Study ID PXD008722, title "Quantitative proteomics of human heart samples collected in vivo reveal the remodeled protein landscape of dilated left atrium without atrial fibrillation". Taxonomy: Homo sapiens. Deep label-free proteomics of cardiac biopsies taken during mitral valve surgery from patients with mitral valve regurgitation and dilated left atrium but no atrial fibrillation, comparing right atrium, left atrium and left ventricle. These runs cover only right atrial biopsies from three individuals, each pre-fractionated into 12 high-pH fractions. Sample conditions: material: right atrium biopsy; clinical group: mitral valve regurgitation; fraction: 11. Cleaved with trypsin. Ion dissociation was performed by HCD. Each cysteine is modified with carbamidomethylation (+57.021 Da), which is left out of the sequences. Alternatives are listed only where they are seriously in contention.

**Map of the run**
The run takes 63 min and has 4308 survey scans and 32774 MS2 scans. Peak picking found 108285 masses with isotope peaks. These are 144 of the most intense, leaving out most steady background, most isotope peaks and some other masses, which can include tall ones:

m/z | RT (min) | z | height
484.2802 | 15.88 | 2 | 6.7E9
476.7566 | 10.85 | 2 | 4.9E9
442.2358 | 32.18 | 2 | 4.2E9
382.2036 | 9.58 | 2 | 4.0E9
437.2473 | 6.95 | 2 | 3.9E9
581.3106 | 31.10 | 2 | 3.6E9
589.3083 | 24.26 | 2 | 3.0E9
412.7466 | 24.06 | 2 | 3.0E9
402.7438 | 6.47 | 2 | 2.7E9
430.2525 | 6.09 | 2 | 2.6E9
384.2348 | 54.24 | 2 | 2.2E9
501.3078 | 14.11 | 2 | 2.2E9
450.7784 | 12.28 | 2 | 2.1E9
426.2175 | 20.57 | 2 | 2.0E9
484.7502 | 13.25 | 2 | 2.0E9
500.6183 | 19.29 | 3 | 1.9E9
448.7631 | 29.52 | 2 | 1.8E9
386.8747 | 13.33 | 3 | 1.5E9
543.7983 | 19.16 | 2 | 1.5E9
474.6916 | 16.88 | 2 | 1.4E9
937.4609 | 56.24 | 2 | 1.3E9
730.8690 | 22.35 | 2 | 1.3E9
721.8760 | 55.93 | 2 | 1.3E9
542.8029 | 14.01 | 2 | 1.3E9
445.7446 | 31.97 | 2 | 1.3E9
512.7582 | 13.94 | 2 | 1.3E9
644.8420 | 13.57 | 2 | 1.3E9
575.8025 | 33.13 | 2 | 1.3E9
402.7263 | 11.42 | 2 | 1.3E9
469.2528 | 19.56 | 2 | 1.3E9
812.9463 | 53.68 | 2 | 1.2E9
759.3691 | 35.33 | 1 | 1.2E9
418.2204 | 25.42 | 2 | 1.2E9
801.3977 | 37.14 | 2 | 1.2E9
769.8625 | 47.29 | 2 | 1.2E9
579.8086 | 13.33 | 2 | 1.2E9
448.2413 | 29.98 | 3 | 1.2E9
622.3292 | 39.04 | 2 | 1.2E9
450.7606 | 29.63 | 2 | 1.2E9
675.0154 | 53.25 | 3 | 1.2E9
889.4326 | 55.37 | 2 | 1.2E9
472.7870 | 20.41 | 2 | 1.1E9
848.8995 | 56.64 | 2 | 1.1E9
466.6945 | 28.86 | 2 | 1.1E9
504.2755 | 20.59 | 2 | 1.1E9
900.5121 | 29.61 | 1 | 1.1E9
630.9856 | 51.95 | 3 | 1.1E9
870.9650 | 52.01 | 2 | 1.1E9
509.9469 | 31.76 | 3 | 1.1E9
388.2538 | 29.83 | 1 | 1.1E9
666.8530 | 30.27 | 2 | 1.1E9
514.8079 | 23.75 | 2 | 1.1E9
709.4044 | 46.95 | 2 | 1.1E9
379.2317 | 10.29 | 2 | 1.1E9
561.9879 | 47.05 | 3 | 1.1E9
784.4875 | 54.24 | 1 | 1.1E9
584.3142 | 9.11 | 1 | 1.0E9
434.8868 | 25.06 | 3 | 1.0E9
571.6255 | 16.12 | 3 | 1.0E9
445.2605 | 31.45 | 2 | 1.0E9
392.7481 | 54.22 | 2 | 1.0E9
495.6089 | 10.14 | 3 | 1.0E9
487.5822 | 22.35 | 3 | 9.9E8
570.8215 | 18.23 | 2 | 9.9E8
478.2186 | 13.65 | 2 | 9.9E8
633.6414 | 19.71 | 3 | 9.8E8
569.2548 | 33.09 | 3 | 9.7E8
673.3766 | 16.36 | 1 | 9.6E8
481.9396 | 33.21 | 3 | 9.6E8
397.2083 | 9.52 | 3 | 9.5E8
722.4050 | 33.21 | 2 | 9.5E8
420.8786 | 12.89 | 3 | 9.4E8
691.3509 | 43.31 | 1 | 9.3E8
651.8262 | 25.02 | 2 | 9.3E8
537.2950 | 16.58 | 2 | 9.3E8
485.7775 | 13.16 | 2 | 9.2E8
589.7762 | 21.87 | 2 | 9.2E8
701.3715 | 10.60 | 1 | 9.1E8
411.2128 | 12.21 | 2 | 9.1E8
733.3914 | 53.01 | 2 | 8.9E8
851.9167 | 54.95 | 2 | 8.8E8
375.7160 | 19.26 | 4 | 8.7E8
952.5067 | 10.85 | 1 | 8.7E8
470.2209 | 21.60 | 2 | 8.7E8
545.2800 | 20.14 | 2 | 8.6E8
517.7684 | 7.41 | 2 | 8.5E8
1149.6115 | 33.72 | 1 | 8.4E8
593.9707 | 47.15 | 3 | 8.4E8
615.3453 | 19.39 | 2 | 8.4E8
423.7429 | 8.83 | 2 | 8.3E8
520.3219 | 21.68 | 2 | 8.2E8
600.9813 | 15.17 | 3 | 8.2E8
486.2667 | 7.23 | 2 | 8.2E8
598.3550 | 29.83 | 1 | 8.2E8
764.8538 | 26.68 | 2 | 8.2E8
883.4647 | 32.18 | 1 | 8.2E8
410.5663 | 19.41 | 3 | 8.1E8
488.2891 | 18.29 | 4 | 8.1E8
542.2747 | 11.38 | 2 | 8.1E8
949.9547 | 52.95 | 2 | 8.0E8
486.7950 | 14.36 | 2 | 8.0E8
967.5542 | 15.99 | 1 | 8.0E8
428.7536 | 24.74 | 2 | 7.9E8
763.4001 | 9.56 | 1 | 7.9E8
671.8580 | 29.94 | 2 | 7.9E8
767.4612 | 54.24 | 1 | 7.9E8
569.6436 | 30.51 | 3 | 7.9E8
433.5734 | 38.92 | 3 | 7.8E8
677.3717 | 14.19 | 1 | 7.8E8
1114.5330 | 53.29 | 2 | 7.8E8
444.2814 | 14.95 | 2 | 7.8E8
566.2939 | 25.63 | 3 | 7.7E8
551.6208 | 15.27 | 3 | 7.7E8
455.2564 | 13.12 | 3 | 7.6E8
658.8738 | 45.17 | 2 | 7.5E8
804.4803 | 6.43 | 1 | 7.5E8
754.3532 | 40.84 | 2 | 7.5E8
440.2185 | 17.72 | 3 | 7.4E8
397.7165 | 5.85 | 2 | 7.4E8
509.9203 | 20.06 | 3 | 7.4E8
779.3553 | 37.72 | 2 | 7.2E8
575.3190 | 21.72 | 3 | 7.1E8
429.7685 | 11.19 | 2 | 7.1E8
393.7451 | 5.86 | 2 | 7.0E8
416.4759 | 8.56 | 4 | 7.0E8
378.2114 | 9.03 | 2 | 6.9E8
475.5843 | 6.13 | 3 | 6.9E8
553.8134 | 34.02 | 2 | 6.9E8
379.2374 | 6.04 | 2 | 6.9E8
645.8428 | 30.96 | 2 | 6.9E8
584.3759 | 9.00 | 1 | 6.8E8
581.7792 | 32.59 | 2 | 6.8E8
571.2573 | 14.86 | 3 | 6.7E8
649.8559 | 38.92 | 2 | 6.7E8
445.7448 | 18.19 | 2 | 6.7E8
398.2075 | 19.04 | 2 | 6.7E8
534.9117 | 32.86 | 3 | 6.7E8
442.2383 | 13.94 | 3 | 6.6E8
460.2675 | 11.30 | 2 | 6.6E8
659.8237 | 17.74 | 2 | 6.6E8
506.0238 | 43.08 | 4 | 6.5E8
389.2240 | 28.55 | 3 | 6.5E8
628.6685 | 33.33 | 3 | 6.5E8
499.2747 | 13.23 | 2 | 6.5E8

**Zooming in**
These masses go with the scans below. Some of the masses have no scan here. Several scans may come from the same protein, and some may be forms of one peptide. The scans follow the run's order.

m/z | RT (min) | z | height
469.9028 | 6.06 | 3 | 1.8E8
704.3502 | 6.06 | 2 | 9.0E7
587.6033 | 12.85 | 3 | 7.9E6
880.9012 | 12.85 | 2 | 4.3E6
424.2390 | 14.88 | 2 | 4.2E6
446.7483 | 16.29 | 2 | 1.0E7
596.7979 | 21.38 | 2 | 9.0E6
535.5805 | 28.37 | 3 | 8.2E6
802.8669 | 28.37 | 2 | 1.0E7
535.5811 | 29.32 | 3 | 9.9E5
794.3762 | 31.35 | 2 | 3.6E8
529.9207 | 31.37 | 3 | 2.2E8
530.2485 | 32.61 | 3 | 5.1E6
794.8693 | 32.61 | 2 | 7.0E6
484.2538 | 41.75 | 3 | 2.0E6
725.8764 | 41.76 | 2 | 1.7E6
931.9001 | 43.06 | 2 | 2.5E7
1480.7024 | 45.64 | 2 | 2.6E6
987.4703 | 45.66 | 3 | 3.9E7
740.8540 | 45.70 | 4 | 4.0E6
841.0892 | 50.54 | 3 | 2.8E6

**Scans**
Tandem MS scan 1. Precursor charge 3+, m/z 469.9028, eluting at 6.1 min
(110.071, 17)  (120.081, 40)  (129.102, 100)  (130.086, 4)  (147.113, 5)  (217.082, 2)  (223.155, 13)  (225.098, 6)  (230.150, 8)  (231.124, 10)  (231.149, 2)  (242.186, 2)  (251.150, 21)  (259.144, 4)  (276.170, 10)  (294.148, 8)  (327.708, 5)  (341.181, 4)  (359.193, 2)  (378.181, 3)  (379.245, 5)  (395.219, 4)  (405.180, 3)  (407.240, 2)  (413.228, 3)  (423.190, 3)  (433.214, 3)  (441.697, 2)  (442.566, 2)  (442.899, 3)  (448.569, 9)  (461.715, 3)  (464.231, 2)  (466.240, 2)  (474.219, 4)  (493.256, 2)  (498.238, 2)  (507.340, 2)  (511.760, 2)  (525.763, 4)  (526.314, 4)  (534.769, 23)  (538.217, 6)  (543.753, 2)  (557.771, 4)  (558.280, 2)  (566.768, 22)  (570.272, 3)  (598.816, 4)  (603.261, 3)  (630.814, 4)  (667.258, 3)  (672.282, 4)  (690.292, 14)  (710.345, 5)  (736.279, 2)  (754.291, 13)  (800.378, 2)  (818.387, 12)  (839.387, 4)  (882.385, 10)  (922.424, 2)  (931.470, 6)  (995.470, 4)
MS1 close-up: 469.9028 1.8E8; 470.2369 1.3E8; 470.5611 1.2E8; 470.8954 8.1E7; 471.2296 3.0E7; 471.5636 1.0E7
Ranked matches:
1. FKHLKSEDEM[Oxidation]K | 99%
What each peak is: 147.11: y1, 294.15: y2, 423.19: y3, 538.22: y4, 667.26: y5, 754.29: y6, 882.39: y7, 441.70: y7^2, 995.47: y8, 498.24: y8^2, 566.77: y9^2, 378.18: y9^3, 630.81: y10^2, 276.17: b2, 413.23: b3, 526.31: b4, 327.71: b5^2, 493.26: b8^2, 129.10: y1-H2O, 130.09: y1-NH3, 230.15: y2-CH4SO, 359.19: y3-CH4SO, 405.18: y3-H2O, 474.22: y4-CH4SO, 603.26: y5-CH4SO, 690.29: y6-CH4SO, 736.28: y6-H2O, 818.39: y7-CH4SO, 931.47: y8-CH4SO, 466.24: y8-CH4SO^2, 534.77: y9-CH4SO^2, 598.82: y10-CH4SO^2, 259.14: b2-NH3, 395.22: b3-H2O, 448.57: prec-CH4SO^3, 464.23: prec-NH3^3, 379.25: int. KHL, 507.34: int. KHLK, 110.07: Imm-H, 120.08: Imm-F

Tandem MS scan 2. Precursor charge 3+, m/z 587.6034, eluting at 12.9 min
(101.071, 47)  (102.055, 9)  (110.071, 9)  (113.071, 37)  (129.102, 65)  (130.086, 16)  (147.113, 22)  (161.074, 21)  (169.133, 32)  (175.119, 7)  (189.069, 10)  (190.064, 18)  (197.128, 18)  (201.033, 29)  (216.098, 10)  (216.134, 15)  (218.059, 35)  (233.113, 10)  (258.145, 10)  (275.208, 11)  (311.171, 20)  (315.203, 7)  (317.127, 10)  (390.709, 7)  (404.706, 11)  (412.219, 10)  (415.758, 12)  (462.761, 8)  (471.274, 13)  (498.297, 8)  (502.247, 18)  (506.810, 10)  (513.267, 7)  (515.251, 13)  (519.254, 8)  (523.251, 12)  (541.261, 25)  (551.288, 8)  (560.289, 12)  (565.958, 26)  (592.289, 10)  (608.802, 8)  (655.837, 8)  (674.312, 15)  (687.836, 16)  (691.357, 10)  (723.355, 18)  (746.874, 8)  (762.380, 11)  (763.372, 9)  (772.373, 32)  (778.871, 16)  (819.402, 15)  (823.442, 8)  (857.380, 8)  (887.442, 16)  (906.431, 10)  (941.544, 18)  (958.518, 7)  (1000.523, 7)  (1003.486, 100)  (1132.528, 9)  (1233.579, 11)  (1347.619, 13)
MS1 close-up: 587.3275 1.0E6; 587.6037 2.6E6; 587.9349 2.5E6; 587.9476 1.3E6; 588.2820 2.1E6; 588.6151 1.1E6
Ranked matches:
1. GCPVNTEPSGPTCEKK | 99%
What each peak is: 147.11: y1, 275.21: y2, 762.38: y6, 819.40: y7, 906.43: y8, 1003.49: y9, 502.25: y9^2, 1132.53: y10, 1233.58: y11, 1347.62: y12, 674.31: y12^2, 772.37: y14^2, 515.25: y14^3, 218.06: b2, 129.10: y1-H2O, 130.09: y1-NH3, 763.37: y14-H2O^2, 190.06: a2, 311.17: int. PVN, 412.22: int. PVNT, 541.26: int. PVNTE, 102.06: Imm-E

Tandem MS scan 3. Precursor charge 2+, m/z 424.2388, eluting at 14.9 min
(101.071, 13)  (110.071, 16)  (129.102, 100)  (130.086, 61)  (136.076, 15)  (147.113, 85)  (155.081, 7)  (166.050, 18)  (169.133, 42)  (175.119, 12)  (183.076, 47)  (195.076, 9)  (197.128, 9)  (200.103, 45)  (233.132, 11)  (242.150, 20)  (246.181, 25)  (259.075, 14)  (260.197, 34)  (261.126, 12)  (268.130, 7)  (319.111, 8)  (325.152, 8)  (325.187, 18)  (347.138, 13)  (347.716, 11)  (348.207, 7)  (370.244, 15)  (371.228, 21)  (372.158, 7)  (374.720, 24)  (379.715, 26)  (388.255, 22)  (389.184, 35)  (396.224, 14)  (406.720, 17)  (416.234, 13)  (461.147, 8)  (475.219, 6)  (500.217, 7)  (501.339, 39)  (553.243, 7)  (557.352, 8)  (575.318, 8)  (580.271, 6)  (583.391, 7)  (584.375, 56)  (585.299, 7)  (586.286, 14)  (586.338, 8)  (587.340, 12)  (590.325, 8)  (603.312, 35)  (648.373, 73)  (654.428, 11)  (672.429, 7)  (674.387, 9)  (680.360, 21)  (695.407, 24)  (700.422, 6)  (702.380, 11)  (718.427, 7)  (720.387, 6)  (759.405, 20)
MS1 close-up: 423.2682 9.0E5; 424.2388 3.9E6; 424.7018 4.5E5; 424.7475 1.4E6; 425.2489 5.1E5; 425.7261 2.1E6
Ranked matches:
1. AQM[Oxidation]IQIK | 99%
What each peak is: 147.11: y1, 260.20: y2, 388.26: y3, 501.34: y4, 648.37: y5, 200.10: b2, 347.14: b3, 129.10: y1-H2O, 130.09: y1-NH3, 370.24: y3-H2O, 371.23: y3-NH3, 584.38: y5-CH4SO, 759.41: y6-NH3, 183.08: b2-NH3, 396.22: b4-CH4SO, 389.18: int. QM[Oxidation]I, 101.07: Imm-Q

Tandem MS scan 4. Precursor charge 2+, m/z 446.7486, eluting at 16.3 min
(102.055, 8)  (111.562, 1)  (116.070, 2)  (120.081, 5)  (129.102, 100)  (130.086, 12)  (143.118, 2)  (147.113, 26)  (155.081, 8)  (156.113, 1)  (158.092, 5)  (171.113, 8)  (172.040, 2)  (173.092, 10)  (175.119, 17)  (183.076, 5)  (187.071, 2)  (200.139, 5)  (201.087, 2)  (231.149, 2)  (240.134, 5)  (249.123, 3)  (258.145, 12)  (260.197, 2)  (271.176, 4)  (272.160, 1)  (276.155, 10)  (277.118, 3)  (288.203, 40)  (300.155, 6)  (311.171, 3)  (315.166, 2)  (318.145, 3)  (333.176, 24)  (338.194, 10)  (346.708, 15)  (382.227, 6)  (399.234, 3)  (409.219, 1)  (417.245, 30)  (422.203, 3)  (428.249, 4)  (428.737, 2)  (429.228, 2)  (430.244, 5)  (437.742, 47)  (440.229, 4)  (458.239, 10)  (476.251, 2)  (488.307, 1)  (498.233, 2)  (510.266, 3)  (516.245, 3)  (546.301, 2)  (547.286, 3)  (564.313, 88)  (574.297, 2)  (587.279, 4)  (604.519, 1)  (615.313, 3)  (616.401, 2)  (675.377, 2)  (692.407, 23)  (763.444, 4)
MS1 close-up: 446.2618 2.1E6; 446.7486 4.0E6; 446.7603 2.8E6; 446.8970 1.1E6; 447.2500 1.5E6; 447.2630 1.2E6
Ranked matches:
1. EAKFELR | 99%
What each peak is: 175.12: y1, 288.20: y2, 417.25: y3, 564.31: y4, 692.41: y5, 346.71: y5^2, 763.44: y6, 382.23: y6^2, 201.09: b2, 476.25: b4, 158.09: y1-NH3, 271.18: y2-NH3, 399.23: y3-H2O, 546.30: y4-H2O, 547.29: y4-NH3, 675.38: y5-NH3, 338.19: y5-NH3^2, 183.08: b2-H2O, 311.17: b3-H2O, 458.24: b4-H2O, 587.28: b5-H2O, 102.06: a1, 173.09: a2, 437.74: prec-H2O^2, 200.14: int. AK, 249.12: int. FE-CO, 277.12: int. FE, 120.08: Imm-F

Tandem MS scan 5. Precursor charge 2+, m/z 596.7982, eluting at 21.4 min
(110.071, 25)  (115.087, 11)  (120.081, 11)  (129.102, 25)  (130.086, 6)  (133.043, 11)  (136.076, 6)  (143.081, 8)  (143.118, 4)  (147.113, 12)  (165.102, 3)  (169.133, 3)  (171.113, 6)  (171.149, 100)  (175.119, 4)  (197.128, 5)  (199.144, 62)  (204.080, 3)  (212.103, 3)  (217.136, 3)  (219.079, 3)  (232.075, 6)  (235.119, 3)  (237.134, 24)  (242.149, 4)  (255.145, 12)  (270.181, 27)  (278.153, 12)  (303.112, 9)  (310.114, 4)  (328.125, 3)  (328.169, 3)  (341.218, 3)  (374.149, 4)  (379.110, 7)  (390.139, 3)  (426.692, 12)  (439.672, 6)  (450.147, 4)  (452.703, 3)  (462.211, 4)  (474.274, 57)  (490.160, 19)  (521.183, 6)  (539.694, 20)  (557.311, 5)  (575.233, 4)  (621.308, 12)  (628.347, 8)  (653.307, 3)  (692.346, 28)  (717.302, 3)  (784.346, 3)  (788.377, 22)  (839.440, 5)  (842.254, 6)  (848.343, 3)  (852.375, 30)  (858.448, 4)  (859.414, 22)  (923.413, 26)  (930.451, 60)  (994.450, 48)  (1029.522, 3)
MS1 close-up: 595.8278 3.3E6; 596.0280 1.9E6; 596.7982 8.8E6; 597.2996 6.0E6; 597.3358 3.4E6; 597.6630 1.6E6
Ranked matches:
1. VVAACAM[Oxidation]PVMK | 99%
What each peak is: 147.11: y1, 278.15: y2, 474.27: y4, 621.31: y5, 692.35: y6, 852.38: y7, 426.69: y7^2, 923.41: y8, 462.21: y8^2, 994.45: y9, 199.14: b2, 270.18: b3, 341.22: b4, 129.10: y1-H2O, 130.09: y1-NH3, 557.31: y5-CH4SO, 628.35: y6-CH4SO, 788.38: y7-CH4SO, 859.41: y8-CH4SO, 930.45: y9-CH4SO, 1029.52: y10-CH4SO, 171.15: a2, 115.09: int. AA-CO, 143.08: int. AA, 143.12: int. VA-CO, 169.13: int. PV-CO, 171.11: int. VA, 197.13: int. PV, 204.08: int. AC-CO, 219.08: int. AM[Oxidation], 232.08: int. AC, 242.15: int. VAA, 303.11: int. AAC, 328.17: int. PVM, 374.15: int. AACA, 379.11: int. CAM[Oxidation], 450.15: int. ACAM[Oxidation], 133.04: Imm-C(cam)

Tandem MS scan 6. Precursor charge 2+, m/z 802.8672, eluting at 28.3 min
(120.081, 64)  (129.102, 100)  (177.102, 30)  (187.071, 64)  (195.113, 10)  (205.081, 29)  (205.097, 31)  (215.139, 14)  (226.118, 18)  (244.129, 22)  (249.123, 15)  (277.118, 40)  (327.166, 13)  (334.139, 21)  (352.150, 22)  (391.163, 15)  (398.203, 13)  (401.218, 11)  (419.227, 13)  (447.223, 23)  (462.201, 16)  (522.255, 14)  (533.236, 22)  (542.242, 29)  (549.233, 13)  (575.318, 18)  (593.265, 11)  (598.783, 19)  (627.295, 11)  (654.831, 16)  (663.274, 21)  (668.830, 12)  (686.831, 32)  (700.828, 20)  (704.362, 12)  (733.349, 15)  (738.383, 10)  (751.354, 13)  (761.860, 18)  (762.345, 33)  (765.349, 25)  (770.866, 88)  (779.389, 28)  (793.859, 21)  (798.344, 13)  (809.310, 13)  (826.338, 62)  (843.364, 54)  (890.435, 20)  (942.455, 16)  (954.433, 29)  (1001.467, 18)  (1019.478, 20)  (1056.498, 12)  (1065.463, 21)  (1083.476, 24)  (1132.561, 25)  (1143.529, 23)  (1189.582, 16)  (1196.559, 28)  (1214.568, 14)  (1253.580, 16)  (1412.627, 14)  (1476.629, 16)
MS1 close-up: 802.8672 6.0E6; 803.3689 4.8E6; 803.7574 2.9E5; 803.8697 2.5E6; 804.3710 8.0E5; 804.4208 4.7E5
Ranked matches:
1. KDM[Oxidation]ASNYKELGFQ[Deamidated]G | 99%
What each peak is: 205.08: y2, 352.15: y3, 522.26: y5, 779.39: y7, 942.46: y8, 1056.50: y9, 1143.53: y10, 1214.57: y11, 1476.63: y13, 244.13: b2, 391.16: b3, 462.20: b4, 549.23: b5, 663.27: b6, 826.34: b7, 954.43: b8, 1083.48: b9, 542.24: b9^2, 1196.56: b10, 598.78: b10^2, 1253.58: b11, 627.30: b11^2, 700.83: b12^2, 765.35: b13^2, 187.07: y2-H2O, 334.14: y3-H2O, 1412.63: y13-CH4SO, 226.12: b2-H2O, 327.17: b3-CH4SO, 398.20: b4-CH4SO, 762.35: b7-CH4SO, 809.31: b7-NH3, 890.44: b8-CH4SO, 1019.48: b9-CH4SO, 1065.46: b9-H2O, 533.24: b9-H2O^2, 1132.56: b10-CH4SO, 1189.58: b11-CH4SO, 798.34: a7, 770.87: prec-CH4SO^2, 793.86: prec-H2O^2, 177.10: int. GF-CO, 205.10: int. GF, 249.12: int. FQ[Deamidated]-CO, 277.12: int. FQ[Deamidated], 447.22: int. ELGF, 120.08: Imm-F

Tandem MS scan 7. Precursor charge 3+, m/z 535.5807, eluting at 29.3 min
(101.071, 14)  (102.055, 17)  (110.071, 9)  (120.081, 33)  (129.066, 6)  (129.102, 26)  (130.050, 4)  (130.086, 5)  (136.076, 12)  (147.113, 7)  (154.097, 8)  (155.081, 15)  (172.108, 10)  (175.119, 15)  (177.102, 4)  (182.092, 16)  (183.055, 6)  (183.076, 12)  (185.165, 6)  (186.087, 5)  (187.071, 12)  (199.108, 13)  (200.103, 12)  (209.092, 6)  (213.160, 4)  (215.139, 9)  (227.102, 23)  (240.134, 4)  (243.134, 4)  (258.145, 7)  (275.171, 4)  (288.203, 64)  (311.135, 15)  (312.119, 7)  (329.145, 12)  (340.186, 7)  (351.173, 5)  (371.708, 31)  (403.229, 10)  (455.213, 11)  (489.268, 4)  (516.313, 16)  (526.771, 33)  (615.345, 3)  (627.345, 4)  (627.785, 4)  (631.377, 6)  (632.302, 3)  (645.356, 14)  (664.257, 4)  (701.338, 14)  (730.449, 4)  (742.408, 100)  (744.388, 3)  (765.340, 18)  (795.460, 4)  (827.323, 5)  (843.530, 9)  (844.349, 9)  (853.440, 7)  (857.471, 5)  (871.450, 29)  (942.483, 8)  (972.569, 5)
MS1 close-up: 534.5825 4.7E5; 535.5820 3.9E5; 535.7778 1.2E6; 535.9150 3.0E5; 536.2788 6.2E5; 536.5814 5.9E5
Ranked matches:
1. KDM[Oxidation]ASN[Deamidated]YKELGFQG | 65%
What each peak is: 664.26: b6, 827.32: b7, 627.79: b11^2, 765.34: b13^2, 186.09: y2-H2O, 187.07: y2-NH3, 632.30: y6-H2O, 227.10: b2-NH3, 101.07: Imm-Q, 102.06: Imm-E, 120.08: Imm-F, 136.08: Imm-Y

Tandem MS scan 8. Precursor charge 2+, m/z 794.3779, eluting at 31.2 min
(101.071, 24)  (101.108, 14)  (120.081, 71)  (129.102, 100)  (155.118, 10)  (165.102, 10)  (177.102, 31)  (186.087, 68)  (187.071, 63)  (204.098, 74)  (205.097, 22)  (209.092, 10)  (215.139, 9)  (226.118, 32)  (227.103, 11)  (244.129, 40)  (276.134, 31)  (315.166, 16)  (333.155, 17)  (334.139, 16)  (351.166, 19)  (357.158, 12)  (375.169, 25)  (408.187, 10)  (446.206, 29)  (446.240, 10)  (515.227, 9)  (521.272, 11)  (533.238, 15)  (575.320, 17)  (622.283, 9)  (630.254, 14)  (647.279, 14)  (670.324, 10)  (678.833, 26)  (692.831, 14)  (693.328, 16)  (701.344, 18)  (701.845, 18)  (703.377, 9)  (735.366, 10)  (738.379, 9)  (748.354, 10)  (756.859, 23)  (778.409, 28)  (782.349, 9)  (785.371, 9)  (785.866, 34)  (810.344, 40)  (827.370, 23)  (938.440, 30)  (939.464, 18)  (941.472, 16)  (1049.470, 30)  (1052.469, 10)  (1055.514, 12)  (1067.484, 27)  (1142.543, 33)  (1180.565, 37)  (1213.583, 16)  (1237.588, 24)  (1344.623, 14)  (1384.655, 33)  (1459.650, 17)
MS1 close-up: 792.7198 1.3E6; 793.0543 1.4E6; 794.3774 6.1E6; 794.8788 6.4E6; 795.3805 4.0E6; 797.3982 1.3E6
Relative to scan 6, the neutral mass is about 16.98 Da lighter. Recurring here: that scan's b2. Moved by the same mass, divided by the ion's charge: that scan's b13^2 to 756.86, y13 to 1459.65.
Ranked matches:
1. KDMASNYKELGFQG | 99%
What each peak is: 204.10: y2, 351.17: y3, 408.19: y4, 521.27: y5, 778.41: y7, 941.47: y8, 1055.51: y9, 1142.54: y10, 1213.58: y11, 1344.62: y12, 1459.65: y13, 244.13: b2, 375.17: b3, 446.21: b4, 533.24: b5, 647.28: b6, 810.34: b7, 938.44: b8, 1067.48: b9, 1180.57: b10, 1237.59: b11, 1384.66: b12, 692.83: b12^2, 756.86: b13^2, 186.09: y2-H2O, 187.07: y2-NH3, 333.16: y3-H2O, 334.14: y3-NH3, 226.12: b2-H2O, 227.10: b2-NH3, 357.16: b3-H2O, 515.23: b5-H2O, 630.25: b6-NH3, 1049.47: b9-H2O, 748.35: b13-NH3^2, 101.11: a1, 782.35: a7, 785.37: prec-H2O^2, 785.87: prec-NH3^2, 177.10: int. GF-CO, 205.10: int. GF, 276.13: int. FQ, 446.24: int. LGFQ, 101.07: Imm-Q, 120.08: Imm-F, 693.33: b12^2 M+1

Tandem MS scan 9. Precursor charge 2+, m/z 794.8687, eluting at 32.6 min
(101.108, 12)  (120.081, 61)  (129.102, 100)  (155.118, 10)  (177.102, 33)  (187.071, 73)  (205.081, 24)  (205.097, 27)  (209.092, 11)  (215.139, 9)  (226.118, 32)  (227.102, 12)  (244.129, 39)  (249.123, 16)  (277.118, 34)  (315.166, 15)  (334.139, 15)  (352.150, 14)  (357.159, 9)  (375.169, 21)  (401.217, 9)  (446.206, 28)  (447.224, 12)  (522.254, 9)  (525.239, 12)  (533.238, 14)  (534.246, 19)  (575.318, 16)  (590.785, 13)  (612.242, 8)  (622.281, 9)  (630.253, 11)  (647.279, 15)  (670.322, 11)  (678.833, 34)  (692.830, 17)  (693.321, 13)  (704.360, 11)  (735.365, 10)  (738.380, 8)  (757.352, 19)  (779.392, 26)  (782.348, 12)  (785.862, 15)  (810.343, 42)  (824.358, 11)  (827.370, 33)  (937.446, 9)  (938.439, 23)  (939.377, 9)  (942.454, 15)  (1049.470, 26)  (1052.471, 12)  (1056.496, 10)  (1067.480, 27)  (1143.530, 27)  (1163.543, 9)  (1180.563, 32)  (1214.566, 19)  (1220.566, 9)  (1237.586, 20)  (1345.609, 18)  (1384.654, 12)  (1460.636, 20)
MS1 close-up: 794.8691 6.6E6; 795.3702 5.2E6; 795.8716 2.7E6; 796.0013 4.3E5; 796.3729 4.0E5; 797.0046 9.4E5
Relative to scan 8, this peptide measures about 0.98 Da heavier. Recurring here: that scan's b6, b7, b8, b9, b10, b11, b12 and b12^2. Shifted by that mass, divided by the ion's charge: scan 8's b13^2 to 757.35, y2 to 205.08, y3 to 352.15, y5 to 522.25, y7 to 779.39.
Ranked matches:
1. KDMASNYKELGFQ[Deamidated]G | 99%
What each peak is: 205.08: y2, 352.15: y3, 522.25: y5, 779.39: y7, 942.45: y8, 1056.50: y9, 1143.53: y10, 1214.57: y11, 1345.61: y12, 1460.64: y13, 244.13: b2, 375.17: b3, 446.21: b4, 533.24: b5, 647.28: b6, 810.34: b7, 938.44: b8, 1067.48: b9, 534.25: b9^2, 1180.56: b10, 590.79: b10^2, 1237.59: b11, 1384.65: b12, 692.83: b12^2, 757.35: b13^2, 187.07: y2-H2O, 334.14: y3-H2O, 226.12: b2-H2O, 227.10: b2-NH3, 357.16: b3-H2O, 630.25: b6-NH3, 1049.47: b9-H2O, 525.24: b9-H2O^2, 1163.54: b10-NH3, 1220.57: b11-NH3, 101.11: a1, 782.35: a7, 785.86: prec-H2O^2, 177.10: int. GF-CO, 205.10: int. GF, 249.12: int. FQ[Deamidated]-CO, 277.12: int. FQ[Deamidated], 447.22: int. ELGF, 120.08: Imm-F

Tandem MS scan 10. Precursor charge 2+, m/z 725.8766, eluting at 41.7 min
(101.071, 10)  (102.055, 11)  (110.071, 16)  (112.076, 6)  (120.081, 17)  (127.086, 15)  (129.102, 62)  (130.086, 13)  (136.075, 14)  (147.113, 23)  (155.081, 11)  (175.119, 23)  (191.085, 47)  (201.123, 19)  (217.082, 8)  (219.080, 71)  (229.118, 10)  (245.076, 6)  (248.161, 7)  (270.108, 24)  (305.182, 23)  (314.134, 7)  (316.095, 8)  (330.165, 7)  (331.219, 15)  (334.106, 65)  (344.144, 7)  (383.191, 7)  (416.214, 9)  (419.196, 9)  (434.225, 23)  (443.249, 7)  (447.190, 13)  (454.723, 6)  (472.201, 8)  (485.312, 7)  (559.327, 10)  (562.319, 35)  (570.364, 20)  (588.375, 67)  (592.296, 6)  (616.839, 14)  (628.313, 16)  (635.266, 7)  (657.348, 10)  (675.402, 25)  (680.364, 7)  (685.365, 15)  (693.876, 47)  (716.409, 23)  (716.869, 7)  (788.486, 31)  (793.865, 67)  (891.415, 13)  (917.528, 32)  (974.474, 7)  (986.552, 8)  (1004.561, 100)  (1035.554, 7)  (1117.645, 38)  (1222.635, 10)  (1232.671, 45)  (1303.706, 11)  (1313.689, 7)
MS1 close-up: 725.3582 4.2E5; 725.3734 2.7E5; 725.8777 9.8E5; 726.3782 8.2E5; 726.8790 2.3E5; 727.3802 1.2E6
Ranked matches:
1. M[Oxidation]ADLSELLKEGTK | 99%
What each peak is: 147.11: y1, 248.16: y2, 305.18: y3, 434.23: y4, 562.32: y5, 675.40: y6, 788.49: y7, 917.53: y8, 1004.56: y9, 1117.65: y10, 559.33: y10^2, 1232.67: y11, 616.84: y11^2, 1303.71: y12, 219.08: b2, 334.11: b3, 447.19: b4, 129.10: y1-H2O, 130.09: y1-NH3, 416.21: y4-H2O, 986.55: y9-H2O, 155.08: b2-CH4SO, 270.11: b3-CH4SO, 316.10: b3-H2O, 383.19: b4-CH4SO, 191.09: a2, 419.20: a4, 693.88: prec-CH4SO^2, 716.87: prec-H2O^2, 201.12: int. LS, 217.08: int. SE, 229.12: int. DL, 330.17: int. LSE, 443.25: int. LSEL, 102.06: Imm-E

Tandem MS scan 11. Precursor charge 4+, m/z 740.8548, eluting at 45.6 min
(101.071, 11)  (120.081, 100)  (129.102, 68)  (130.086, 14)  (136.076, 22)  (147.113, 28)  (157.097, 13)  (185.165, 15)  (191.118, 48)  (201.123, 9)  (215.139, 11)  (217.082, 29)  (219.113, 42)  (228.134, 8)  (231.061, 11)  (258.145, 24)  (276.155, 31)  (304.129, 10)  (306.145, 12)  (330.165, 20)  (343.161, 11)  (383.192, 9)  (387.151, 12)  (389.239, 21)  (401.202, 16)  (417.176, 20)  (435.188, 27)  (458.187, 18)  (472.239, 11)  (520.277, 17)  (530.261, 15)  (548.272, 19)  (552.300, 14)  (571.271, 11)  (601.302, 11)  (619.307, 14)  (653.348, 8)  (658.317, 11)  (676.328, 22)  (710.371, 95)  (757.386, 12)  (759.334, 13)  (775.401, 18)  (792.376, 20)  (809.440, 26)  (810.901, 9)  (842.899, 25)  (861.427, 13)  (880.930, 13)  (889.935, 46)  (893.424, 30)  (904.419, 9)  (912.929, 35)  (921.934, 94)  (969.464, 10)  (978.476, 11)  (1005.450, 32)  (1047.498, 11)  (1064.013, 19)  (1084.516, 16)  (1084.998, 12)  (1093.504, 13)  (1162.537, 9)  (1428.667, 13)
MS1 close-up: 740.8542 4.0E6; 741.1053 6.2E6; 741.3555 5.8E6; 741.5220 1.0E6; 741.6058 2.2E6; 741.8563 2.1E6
Ranked matches:
1. FASEIAGVDDLGTTGRGNDM[Oxidation]QVGTYIEK | 99%
What each peak is: 147.11: y1, 276.16: y2, 389.24: y3, 552.30: y4, 653.35: y5, 710.37: y6, 809.44: y7, 792.38: y14^2, 842.90: y15^2, 893.42: y16^2, 921.93: y17^2, 978.48: y18^2, 1093.50: y20^2, 219.11: b2, 306.15: b3, 435.19: b4, 548.27: b5, 619.31: b6, 676.33: b7, 775.40: b8, 1005.45: b10, 129.10: y1-H2O, 130.09: y1-NH3, 258.15: y2-H2O, 810.90: y15-CH4SO^2, 861.43: y16-CH4SO^2, 889.94: y17-CH4SO^2, 912.93: y17-H2O^2, 969.46: y18-H2O^2, 1085.00: y20-NH3^2, 1162.54: y22-H2O^2, 417.18: b4-H2O, 530.26: b5-H2O, 601.30: b6-H2O, 658.32: b7-H2O, 757.39: b8-H2O, 191.12: a2, 520.28: a5, 157.10: int. GV, 217.08: int. SE, 228.13: int. QV, 231.06: int. DD, 330.17: int. SEI, 343.16: int. AGVD, 387.15: int. GVDD, 401.20: int. ASEI, 101.07: Imm-Q, 120.08: Imm-F, 136.08: Imm-Y

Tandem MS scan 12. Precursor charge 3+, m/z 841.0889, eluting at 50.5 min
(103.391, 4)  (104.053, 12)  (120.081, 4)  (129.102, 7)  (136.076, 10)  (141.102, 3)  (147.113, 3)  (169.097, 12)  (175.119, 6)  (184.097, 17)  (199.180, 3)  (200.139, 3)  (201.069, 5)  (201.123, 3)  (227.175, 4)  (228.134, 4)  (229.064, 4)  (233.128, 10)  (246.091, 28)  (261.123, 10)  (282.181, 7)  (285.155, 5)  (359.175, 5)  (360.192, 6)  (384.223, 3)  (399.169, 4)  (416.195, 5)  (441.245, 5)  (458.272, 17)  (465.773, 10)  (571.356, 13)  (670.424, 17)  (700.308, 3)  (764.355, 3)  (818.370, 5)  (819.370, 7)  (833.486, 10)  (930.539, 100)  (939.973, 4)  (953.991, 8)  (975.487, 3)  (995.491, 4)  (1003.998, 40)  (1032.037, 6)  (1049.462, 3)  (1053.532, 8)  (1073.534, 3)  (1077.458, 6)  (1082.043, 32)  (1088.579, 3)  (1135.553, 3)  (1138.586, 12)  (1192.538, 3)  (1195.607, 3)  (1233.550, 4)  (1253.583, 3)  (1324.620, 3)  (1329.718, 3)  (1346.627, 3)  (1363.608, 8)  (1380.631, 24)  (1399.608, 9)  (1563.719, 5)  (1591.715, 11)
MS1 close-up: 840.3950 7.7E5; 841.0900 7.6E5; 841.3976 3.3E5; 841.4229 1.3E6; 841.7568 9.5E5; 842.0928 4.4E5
Ranked matches:
1. MNLGVGAYRDDNGK[Succinyl]PYVLPSVR | 90%
What each peak is: 175.12: y1, 458.27: y4, 571.36: y5, 670.42: y6, 833.49: y7, 930.54: y8, 465.77: y8^2, 1329.72: y11, 939.97: y15^2, 975.49: y16^2, 1004.00: y17^2, 1053.53: y18^2, 1082.04: y19^2, 1138.59: y20^2, 1195.61: y21^2, 246.09: b2, 359.18: b3, 416.20: b4, 1192.54: b11, 1363.61: b13, 1591.72: b14, 441.25: y4-NH3, 995.49: y17-NH3^2, 1073.53: y19-NH3^2, 229.06: b2-NH3, 399.17: b4-NH3, 1563.72: a14, 200.14: int. NL-CO, 228.13: int. NL, 233.13: int. PY-CO, 261.12: int. PY, 285.16: int. NLG, 360.19: int. PYV, 384.22: int. NLGV, 104.05: Imm-M, 136.08: Imm-Y

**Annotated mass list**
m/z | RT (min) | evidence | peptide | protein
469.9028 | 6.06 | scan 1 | FKHLKSEDEM[Oxidation]K | MB
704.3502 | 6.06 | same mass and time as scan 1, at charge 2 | FKHLKSEDEM[Oxidation]K | MB
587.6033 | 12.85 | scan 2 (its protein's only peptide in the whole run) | GCPVNTEPSGPTCEKK | HCCS (rests on one peptide)
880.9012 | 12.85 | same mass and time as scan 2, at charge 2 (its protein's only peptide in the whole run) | GCPVNTEPSGPTCEKK | HCCS (rests on one peptide)
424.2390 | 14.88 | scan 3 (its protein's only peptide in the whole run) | AQM[Oxidation]IQIK | IFIT1 (or a close relative) (rests on one peptide)
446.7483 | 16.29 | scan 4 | EAKFELR | PALM2AKAP2
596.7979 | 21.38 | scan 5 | VVAACAM[Oxidation]PVMK | NDUFS1
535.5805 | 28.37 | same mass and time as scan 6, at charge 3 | KDM[Oxidation]ASNYKELGFQ[Deamidated]G | MB
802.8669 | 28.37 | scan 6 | KDM[Oxidation]ASNYKELGFQ[Deamidated]G | MB
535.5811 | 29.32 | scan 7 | KDM[Oxidation]ASN[Deamidated]YKELGFQG (uncertain) | MB, if the peptide is right
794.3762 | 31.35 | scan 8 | KDMASNYKELGFQG | MB
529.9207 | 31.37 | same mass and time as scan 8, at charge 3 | KDMASNYKELGFQG | MB
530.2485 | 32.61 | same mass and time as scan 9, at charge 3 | KDMASNYKELGFQ[Deamidated]G | MB
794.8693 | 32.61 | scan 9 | KDMASNYKELGFQ[Deamidated]G | MB
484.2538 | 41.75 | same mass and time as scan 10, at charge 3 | M[Oxidation]ADLSELLKEGTK | HMOX2
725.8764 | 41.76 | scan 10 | M[Oxidation]ADLSELLKEGTK | HMOX2
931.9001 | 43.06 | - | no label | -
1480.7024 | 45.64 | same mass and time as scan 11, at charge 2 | FASEIAGVDDLGTTGRGNDM[Oxidation]QVGTYIEK | NDUFS1
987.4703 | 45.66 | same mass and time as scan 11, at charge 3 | FASEIAGVDDLGTTGRGNDM[Oxidation]QVGTYIEK | NDUFS1
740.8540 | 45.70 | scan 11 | FASEIAGVDDLGTTGRGNDM[Oxidation]QVGTYIEK | NDUFS1
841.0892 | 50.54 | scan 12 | MNLGVGAYRDDNGK[Succinyl]PYVLPSVR | GOT2

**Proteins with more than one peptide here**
- Scans 1, 6, 8 and 9: 2 peptides of Myoglobin (MB, P02144). These scans cover residues 47-57 and 141-154 of its 154 residues. Scan 7 may belong here too.
- Scans 5 and 11: 2 peptides of NADH-ubiquinone oxidoreductase 75 kDa subunit, mitochondrial (NDUFS1, P28331). These scans cover residues 88-98 and 185-212 of its 727 residues.